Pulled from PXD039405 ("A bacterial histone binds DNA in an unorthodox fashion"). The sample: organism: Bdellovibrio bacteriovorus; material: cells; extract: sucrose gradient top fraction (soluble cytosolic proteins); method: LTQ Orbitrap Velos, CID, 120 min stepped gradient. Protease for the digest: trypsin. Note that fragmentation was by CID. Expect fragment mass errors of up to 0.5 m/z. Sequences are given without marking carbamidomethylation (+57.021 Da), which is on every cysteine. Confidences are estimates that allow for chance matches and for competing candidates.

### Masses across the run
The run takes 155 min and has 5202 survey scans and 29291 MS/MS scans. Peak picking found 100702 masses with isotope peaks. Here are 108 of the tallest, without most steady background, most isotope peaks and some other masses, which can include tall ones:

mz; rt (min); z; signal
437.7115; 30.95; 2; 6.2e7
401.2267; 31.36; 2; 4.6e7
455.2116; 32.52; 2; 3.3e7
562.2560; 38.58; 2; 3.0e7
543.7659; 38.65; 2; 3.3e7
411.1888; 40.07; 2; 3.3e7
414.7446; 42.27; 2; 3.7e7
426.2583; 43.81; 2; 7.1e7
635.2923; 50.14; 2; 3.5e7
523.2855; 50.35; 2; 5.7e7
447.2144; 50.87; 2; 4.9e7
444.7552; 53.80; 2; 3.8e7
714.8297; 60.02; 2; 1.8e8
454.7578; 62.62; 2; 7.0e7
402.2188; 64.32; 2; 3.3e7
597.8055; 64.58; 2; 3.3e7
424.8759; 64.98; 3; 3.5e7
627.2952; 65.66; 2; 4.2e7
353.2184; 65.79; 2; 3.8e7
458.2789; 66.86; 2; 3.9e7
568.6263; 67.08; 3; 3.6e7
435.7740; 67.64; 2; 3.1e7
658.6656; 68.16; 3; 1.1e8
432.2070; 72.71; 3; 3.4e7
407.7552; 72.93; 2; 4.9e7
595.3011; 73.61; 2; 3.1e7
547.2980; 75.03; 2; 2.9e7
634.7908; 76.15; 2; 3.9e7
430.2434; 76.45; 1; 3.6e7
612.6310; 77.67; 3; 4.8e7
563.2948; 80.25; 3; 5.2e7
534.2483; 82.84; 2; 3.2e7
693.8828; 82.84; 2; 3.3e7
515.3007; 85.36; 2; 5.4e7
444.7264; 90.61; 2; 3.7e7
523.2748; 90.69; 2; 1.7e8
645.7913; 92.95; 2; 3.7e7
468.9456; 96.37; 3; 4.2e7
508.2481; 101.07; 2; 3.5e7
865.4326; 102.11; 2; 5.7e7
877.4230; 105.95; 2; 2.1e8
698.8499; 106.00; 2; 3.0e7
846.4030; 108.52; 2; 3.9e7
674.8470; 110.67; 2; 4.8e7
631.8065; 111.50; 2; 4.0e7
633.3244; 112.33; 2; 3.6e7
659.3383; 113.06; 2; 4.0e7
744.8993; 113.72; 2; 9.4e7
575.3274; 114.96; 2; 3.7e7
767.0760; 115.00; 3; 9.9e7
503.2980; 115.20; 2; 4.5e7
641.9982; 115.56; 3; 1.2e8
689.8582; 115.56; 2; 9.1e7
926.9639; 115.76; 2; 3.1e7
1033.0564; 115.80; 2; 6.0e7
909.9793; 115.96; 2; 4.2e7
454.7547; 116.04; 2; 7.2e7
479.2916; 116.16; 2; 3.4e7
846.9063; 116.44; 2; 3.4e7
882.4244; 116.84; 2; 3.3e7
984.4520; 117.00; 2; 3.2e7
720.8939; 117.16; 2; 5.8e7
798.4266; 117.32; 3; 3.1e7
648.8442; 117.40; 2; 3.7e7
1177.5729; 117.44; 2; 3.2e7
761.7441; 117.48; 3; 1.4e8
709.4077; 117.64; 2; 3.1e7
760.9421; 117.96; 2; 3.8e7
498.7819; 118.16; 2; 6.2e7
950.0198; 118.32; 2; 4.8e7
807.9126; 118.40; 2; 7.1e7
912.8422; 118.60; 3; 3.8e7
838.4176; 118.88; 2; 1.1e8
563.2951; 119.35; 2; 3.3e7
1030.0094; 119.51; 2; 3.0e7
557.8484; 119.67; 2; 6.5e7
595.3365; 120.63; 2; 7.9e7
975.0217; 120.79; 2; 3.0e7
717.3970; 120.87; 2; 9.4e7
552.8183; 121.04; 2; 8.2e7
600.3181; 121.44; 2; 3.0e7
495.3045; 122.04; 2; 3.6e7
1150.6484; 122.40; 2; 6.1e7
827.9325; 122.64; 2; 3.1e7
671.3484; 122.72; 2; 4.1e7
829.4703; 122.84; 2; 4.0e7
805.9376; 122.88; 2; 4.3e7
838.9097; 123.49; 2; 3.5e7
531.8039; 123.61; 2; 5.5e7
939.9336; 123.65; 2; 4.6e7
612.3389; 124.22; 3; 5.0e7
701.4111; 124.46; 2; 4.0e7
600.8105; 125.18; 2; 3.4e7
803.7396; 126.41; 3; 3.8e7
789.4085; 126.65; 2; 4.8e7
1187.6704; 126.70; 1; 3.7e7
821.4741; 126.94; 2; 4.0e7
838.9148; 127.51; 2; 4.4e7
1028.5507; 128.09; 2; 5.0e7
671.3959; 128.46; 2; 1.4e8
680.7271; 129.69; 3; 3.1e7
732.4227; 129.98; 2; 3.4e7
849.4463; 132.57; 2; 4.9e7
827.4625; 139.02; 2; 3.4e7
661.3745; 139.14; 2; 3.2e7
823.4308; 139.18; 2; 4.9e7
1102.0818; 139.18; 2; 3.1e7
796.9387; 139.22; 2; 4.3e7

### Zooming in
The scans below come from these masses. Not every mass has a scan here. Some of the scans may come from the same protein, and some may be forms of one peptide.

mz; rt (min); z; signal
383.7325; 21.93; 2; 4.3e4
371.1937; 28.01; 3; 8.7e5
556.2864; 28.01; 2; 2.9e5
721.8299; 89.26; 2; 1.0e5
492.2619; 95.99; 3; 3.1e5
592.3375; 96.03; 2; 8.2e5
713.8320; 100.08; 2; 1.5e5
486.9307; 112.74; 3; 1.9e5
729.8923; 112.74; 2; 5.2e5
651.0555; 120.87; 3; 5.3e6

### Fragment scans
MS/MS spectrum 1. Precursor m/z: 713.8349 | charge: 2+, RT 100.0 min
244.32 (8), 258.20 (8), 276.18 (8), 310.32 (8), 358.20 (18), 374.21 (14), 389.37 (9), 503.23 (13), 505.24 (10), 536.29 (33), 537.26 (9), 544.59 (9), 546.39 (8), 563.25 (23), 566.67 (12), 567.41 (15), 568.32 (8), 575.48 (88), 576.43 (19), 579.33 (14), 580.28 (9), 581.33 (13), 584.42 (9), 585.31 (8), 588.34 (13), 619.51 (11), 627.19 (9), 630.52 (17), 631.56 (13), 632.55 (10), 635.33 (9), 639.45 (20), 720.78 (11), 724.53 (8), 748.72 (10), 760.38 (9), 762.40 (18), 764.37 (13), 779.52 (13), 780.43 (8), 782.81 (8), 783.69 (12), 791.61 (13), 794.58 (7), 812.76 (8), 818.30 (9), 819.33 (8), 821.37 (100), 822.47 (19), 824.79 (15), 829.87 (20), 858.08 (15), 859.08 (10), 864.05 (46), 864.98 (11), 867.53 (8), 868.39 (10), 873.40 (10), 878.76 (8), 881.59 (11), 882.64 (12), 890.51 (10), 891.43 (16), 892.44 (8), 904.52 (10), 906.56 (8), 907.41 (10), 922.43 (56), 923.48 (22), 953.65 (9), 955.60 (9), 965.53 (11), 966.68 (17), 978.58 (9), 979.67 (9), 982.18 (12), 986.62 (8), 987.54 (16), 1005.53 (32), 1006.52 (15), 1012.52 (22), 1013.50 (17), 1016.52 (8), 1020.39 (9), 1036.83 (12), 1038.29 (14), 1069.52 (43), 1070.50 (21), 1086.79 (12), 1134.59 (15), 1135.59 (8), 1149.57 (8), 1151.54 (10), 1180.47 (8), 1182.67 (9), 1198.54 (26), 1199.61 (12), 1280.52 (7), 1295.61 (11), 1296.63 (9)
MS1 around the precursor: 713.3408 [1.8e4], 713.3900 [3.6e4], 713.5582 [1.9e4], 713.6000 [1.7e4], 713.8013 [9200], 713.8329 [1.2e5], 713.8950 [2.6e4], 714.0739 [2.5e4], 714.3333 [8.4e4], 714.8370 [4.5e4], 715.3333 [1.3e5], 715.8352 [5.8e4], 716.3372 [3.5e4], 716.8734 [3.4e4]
Explained peaks:
  276.18 y2
  389.37 y3
  536.29 y4
  764.37 y6
  821.37 y7
  922.43 y8
  1069.52 y9
  1198.54 y10
  1295.61 y11
  358.20 b3
  505.24 b4
  762.40 b7
  891.43 b8
  1038.29 b9
  1151.54 b10
  1280.52 b11
  1180.47 y10-H2O
  588.34 b5-H2O
  873.40 b8-H2O
  1020.39 b9-H2O
  537.26 y4 isotope
  822.47 y7 isotope
  892.44 b8 isotope
  923.48 y8 isotope
  1070.50 y9 isotope
  1199.61 y10 isotope
  1296.63 y11 isotope
Match: MPEM(+15.99)TGVEFLEK, probability 0.98
Protein: histidine kinase (asgA, Q6MI65)

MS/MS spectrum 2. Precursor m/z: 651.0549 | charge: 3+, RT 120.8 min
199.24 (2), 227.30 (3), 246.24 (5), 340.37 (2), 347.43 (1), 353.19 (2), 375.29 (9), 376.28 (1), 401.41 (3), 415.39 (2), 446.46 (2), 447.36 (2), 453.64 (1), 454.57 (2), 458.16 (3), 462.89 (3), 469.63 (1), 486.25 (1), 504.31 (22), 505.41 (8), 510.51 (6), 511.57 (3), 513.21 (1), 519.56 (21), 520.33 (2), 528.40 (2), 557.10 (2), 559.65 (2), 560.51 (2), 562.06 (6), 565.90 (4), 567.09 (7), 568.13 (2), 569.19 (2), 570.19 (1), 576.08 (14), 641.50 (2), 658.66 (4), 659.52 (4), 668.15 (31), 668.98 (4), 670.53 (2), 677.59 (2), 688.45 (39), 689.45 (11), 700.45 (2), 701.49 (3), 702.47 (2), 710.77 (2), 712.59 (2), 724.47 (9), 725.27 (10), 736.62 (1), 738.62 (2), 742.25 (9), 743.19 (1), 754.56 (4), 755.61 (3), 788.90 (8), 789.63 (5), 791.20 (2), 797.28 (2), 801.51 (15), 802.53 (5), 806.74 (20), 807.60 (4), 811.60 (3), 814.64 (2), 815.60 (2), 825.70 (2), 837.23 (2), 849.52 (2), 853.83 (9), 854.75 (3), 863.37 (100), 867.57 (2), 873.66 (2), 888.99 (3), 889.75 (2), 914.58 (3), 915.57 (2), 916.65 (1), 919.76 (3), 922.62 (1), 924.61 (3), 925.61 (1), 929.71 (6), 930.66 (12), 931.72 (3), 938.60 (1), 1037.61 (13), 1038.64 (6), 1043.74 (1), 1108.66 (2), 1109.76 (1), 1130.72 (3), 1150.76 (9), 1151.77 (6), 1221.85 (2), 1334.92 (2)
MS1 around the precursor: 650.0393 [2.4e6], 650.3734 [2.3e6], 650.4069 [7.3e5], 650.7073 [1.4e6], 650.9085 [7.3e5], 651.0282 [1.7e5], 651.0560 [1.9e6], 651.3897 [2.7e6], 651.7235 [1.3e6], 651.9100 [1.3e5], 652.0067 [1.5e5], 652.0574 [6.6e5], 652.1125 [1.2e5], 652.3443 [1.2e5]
Explained peaks: none made
Match: unknown

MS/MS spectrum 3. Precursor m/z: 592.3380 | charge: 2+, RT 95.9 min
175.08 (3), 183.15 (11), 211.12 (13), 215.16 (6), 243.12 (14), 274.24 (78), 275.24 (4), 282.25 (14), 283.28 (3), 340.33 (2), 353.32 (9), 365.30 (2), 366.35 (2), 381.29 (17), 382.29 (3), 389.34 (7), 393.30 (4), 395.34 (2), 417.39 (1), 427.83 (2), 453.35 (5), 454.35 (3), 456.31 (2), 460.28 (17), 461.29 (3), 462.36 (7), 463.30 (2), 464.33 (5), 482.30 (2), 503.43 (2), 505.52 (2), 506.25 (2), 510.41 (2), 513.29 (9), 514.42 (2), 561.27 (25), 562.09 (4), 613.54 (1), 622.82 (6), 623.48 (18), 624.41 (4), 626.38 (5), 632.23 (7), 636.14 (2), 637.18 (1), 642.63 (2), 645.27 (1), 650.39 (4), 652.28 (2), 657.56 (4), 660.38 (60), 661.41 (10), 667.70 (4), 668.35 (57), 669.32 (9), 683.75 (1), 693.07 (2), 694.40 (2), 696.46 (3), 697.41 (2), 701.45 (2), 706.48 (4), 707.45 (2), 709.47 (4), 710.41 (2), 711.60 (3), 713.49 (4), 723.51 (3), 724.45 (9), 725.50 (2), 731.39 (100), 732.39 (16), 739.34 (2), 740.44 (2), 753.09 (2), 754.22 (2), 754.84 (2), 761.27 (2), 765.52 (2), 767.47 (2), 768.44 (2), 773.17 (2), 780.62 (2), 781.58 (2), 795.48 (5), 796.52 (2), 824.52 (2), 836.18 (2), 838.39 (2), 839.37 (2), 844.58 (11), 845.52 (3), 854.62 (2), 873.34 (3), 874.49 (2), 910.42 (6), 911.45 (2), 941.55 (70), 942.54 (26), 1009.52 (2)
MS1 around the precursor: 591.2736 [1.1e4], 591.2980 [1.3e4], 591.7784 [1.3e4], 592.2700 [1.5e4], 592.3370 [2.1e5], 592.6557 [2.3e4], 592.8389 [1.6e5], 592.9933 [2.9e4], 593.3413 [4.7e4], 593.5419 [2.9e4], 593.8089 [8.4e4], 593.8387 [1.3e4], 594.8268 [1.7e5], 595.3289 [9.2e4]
Explained peaks:
  175.08 y1
  274.24 y2
  389.34 y3
  460.28 y4
  561.27 y5
  660.38 y6
  731.39 y7
  844.58 y8
  941.55 y9
  243.12 b2
  453.35 b4
  623.48 b6
  724.45 b7
  795.48 b8
  910.42 b9
  1009.52 b10
  713.49 y7-H2O
  506.25 b5-H2O
  706.48 b7-H2O
  215.16 a2
  696.46 a7
  461.29 y4 isotope
  562.09 y5 isotope
  624.41 b6 isotope
  661.41 y6 isotope
  707.45 b7-H2O isotope
  725.50 b7 isotope
  732.39 y7 isotope
  796.52 b8 isotope
  845.52 y8 isotope
  911.45 b9 isotope
  942.54 y9 isotope
Match: LEPLAVTADVR, probability 0.99
Protein: histidine kinase (asgA, Q6MI65)

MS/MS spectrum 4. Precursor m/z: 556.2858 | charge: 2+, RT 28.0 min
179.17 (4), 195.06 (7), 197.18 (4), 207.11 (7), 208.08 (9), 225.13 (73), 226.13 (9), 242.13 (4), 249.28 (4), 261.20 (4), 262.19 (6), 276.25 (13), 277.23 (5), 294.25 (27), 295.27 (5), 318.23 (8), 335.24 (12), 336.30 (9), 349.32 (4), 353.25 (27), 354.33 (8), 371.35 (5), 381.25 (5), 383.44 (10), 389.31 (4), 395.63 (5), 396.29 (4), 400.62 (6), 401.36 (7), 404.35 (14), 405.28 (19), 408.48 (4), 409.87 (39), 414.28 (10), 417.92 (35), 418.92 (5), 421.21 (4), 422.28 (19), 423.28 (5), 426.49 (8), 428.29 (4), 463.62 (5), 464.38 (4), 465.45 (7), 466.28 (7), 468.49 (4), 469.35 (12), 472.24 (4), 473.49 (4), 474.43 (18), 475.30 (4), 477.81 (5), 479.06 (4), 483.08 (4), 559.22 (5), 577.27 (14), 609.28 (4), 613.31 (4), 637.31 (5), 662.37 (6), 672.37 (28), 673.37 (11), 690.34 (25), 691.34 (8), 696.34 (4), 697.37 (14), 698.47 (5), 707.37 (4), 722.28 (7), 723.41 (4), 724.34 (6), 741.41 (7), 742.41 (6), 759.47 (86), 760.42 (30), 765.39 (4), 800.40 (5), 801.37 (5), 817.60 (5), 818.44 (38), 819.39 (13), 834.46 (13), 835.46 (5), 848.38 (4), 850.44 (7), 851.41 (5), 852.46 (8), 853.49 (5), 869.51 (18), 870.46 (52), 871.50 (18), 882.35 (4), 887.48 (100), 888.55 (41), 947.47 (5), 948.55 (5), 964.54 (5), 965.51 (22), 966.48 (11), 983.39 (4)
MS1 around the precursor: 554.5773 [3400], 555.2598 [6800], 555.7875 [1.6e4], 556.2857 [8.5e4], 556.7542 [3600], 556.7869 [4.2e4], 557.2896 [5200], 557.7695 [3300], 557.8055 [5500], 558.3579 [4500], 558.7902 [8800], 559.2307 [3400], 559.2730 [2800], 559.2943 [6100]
Explained peaks:
  294.25 y2
  422.28 y3
  759.47 y6
  887.48 y7
  225.13 b2
  353.25 b3
  577.27 b5
  690.34 b6
  818.44 b7
  409.87 b7 2+
  965.51 b8
  276.25 y2-H2O
  404.35 y3-H2O
  405.28 y3-NH3
  741.41 y6-H2O
  869.51 y7-H2O
  870.46 y7-NH3
  207.11 b2-H2O
  335.24 b3-H2O
  559.22 b5-H2O
  800.40 b7-H2O
  947.47 b8-H2O
  197.18 a2
  672.37 y5 or b6-H2O
  354.33 b3 isotope
  691.34 b6 isotope
  760.42 y6 isotope
  819.39 b7 isotope
  871.50 y7-NH3 isotope
  888.55 y7 isotope
  966.48 b8 isotope
Match: SHQSHLQFK, probability 0.99
Protein: histidine kinase (asgA, Q6MI65)

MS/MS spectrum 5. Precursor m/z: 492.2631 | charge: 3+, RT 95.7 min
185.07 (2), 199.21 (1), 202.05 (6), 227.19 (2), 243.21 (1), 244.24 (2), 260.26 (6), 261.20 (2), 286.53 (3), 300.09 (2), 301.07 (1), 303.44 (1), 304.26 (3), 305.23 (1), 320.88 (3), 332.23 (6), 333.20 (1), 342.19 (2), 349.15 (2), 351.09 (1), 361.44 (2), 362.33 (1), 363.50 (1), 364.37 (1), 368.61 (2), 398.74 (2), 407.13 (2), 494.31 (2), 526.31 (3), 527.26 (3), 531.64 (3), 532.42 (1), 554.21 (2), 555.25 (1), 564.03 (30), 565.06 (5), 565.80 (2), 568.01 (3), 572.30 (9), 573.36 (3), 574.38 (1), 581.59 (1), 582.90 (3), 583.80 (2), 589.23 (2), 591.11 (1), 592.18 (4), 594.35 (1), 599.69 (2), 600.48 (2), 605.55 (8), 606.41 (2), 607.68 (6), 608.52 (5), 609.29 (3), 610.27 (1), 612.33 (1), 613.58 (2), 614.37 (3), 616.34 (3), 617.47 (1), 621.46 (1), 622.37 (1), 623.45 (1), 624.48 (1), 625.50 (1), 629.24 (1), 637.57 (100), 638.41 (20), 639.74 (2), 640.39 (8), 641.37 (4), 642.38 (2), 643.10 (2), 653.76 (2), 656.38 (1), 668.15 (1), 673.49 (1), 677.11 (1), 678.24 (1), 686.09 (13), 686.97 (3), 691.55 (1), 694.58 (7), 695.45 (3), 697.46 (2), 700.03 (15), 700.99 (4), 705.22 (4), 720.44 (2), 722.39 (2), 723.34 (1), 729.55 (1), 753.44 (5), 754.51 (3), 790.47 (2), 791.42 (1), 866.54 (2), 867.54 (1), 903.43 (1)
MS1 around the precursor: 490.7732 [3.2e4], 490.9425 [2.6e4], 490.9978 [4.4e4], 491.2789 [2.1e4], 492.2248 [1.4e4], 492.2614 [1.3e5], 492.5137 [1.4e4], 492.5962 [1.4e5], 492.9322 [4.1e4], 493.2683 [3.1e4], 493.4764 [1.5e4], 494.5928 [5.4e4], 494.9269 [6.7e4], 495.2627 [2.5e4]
Explained peaks:
  260.26 y2
  526.31 y4
  640.39 y5
  753.44 y6
  866.54 y7
  564.03 y9 2+
  637.57 y10 2+
  694.58 y11 2+
  202.05 b2
  686.09 y11-NH3 2+
  332.23 b3-NH3
  867.54 y7 isotope
Match: SNFM(+15.99)ILINHELK, probability 0.99
Protein: histidine kinase (asgA, Q6MI65)

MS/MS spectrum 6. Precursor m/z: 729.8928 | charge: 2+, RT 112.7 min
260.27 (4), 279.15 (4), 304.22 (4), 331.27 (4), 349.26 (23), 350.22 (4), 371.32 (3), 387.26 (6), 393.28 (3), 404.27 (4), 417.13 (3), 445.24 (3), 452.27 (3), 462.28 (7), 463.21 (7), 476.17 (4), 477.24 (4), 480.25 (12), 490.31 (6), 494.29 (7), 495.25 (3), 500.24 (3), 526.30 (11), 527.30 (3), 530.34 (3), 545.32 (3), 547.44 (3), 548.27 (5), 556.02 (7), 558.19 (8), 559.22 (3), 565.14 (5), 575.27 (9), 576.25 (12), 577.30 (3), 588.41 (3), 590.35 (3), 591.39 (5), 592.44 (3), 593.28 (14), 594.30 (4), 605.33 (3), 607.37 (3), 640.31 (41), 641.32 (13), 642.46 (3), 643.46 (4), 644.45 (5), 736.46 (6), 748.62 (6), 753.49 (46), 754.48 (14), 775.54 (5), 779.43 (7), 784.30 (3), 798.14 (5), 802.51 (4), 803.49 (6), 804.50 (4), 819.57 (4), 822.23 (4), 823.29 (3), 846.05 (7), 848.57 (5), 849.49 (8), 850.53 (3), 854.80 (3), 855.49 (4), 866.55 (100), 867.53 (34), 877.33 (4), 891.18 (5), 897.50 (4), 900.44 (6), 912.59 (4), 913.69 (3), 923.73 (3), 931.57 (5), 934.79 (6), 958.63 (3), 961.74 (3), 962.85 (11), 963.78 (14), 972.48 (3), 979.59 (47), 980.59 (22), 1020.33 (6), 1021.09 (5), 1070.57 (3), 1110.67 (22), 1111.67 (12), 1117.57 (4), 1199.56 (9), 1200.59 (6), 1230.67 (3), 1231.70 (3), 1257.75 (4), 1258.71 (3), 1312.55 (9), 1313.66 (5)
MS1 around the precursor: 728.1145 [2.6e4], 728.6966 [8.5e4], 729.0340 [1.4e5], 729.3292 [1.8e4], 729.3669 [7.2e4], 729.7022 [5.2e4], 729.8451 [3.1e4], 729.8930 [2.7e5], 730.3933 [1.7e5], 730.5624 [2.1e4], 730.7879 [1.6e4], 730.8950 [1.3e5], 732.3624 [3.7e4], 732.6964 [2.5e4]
Relative to scan 5, the neutral mass is about 16.00 Da lighter. The peaks in common include that scan's y2, y4, y5, y6 and y7.
Explained peaks:
  260.27 y2
  526.30 y4
  640.31 y5
  753.49 y6
  866.55 y7
  979.59 y8
  1110.67 y9
  1257.75 y10
  349.26 b3
  480.25 b4
  593.28 b5
  819.57 b7
  1070.57 b9
  1199.56 b10
  1312.55 b11
  371.32 y3-H2O
  848.57 y7-H2O
  849.49 y7-NH3
  462.28 b4-H2O
  463.21 b4-NH3
  575.27 b5-H2O
  576.25 b5-NH3
  802.51 b7-NH3
  452.27 a4
  350.22 b3 isotope
  527.30 y4 isotope
  577.30 b5-NH3 isotope
  594.30 b5 isotope
  641.32 y5 isotope
  754.48 y6 isotope
  850.53 y7-NH3 isotope
  867.53 y7 isotope
  980.59 y8 isotope
  1111.67 y9 isotope
  1200.59 b10 isotope
  1258.71 y10 isotope
  1313.66 b11 isotope
Match: SNFMILINHELK, probability 0.99
Protein: histidine kinase (asgA, Q6MI65)

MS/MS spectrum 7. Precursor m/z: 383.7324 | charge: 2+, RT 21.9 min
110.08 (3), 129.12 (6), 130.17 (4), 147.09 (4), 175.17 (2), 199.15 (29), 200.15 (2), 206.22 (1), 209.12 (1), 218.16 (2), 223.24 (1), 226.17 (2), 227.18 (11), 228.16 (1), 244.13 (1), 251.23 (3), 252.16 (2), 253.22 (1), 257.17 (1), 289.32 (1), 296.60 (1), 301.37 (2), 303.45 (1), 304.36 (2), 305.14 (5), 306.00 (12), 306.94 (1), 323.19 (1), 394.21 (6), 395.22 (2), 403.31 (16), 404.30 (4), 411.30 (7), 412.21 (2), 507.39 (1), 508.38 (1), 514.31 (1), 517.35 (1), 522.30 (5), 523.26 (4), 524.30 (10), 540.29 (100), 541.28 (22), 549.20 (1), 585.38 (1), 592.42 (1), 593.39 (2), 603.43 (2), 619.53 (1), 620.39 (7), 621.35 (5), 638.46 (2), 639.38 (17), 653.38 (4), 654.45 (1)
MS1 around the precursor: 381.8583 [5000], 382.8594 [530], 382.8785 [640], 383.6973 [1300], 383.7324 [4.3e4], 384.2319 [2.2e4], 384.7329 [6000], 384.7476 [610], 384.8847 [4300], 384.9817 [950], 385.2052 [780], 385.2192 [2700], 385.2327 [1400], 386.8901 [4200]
Explained peaks:
  147.09 y1
  403.31 y4
  540.29 y5
  653.38 y6
  227.18 b2
  620.39 b6
  129.12 y1-H2O
  522.30 y5-H2O
  603.43 b6-NH3
  199.15 a2
  110.08 immonium H
  404.30 y4 isotope
  541.28 y5 isotope
  654.45 y6 isotope
Match: LIHNAAK, probability 0.99
Protein: histidine kinase (asgA, Q6MI65)

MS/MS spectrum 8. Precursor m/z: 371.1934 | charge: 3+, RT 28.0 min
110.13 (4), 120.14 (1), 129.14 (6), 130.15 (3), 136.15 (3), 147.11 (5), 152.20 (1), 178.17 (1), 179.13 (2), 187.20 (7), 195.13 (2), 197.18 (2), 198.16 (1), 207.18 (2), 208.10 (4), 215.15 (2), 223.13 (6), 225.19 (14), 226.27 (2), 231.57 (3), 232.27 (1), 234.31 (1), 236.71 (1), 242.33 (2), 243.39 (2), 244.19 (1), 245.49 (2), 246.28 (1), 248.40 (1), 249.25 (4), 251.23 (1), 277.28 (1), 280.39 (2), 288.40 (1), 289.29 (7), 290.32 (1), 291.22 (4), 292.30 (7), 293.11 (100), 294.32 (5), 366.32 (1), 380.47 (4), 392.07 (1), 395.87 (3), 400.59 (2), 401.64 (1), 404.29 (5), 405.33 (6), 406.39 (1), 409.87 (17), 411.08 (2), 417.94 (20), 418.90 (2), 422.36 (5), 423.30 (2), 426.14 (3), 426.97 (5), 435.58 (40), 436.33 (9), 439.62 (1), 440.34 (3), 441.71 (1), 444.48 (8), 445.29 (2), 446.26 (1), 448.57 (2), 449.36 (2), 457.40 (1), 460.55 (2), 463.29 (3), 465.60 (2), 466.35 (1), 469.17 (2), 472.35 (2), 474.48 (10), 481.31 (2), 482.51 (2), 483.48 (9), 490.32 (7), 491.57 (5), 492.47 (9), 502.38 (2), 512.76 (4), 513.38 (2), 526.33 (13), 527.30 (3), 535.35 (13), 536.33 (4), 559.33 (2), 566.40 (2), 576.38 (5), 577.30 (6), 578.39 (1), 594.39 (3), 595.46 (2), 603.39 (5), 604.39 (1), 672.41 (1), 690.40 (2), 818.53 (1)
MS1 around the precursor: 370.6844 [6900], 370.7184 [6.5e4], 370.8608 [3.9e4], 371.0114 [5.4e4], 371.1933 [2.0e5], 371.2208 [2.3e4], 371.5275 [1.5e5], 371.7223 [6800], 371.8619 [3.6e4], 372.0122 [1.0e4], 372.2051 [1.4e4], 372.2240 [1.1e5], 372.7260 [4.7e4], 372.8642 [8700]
The same neutral mass as scan 4, at another charge and at about the same time. The peaks in common include that scan's b2, b5, b7 2+ and y3.
Explained peaks:
  147.11 y1
  422.36 y3
  535.35 y4
  380.47 y6 2+
  444.48 y7 2+
  225.19 b2
  440.34 b4
  577.30 b5
  289.29 b5 2+
  409.87 b7 2+
  483.48 b8 2+
  129.14 y1-H2O
  404.29 y3-H2O
  435.58 y7-H2O 2+
  207.18 b2-H2O
  474.48 b8-H2O 2+
  110.13 immonium H
  423.30 y3 isotope
  536.33 y4 isotope
  578.39 b5 isotope
Match: SHQSHLQFK, probability 0.99
Protein: histidine kinase (asgA, Q6MI65)

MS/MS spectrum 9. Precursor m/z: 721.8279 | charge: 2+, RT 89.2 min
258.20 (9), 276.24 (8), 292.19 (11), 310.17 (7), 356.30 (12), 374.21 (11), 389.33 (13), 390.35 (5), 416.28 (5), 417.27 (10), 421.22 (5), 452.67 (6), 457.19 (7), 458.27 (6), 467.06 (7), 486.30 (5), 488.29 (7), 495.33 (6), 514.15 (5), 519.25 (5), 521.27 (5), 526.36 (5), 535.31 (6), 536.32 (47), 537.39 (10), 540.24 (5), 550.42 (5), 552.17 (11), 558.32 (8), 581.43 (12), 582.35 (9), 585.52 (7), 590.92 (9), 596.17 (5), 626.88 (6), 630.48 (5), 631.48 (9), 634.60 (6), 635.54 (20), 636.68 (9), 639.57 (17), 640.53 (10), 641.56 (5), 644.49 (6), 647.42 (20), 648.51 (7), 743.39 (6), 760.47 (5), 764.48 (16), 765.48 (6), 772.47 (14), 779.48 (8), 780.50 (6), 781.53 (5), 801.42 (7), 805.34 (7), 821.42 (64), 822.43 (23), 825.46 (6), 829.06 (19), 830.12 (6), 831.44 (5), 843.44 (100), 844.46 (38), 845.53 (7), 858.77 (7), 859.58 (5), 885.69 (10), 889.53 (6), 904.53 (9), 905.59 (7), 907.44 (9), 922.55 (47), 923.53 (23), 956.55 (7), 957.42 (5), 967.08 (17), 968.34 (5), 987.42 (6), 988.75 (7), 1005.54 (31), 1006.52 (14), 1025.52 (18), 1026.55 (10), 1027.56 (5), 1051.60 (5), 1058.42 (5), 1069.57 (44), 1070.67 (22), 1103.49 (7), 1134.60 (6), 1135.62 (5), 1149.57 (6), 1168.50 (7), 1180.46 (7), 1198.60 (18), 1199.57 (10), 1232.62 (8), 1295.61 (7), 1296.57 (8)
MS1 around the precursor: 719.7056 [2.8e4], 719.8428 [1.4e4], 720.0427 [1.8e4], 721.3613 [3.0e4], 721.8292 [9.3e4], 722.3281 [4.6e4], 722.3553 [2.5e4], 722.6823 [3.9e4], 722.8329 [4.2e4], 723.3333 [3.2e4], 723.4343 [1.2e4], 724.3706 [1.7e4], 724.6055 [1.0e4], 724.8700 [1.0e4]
Compared with scan 1, this peptide measures about 15.99 Da heavier. Recurring here: scan 1's y3, y4, y6, y7, y8, y9, y10 and y11. Shifted by that mass: scan 1's b3 to 374.21, b4 to 521.27, b8 to 907.44, b11 to 1296.57.
Explained peaks:
  276.24 y2
  389.33 y3
  536.32 y4
  764.48 y6
  821.42 y7
  922.55 y8
  1069.57 y9
  535.31 y9 2+
  1198.60 y10
  1295.61 y11
  374.21 b3
  521.27 b4
  907.44 b8
  1296.57 b11
  258.20 y2-H2O
  647.42 y5-H2O
  904.53 y8-H2O
  1051.60 y9-H2O
  356.30 b3-H2O
  1149.57 b10-H2O
  537.39 y4 isotope
  648.51 y5-H2O isotope
  765.48 y6 isotope
  822.43 y7 isotope
  923.53 y8 isotope
  1070.67 y9 isotope
  1199.57 y10 isotope
Match: M(+15.99)PEM(+15.99)TGVEFLEK, probability 0.99
Protein: histidine kinase (asgA, Q6MI65)

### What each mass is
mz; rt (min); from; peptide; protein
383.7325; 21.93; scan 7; LIHNAAK; asgA
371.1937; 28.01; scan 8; SHQSHLQFK; asgA
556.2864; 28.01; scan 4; SHQSHLQFK; asgA
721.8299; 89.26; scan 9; M(+15.99)PEM(+15.99)TGVEFLEK; asgA
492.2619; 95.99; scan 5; SNFM(+15.99)ILINHELK; asgA
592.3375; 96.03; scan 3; LEPLAVTADVR; asgA
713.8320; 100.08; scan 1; MPEM(+15.99)TGVEFLEK; asgA
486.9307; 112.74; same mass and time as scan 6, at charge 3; SNFMILINHELK; asgA
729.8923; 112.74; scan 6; SNFMILINHELK; asgA
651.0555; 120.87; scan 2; unlabelled; -

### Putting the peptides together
- Scans 1, 3, 4, 5, 6, 7, 8 and 9: 5 peptides of histidine kinase (asgA, Q6MI65). These scans cover residues 102-113, 196-207, 296-306, 315-321 and 389-397 of its 412 residues.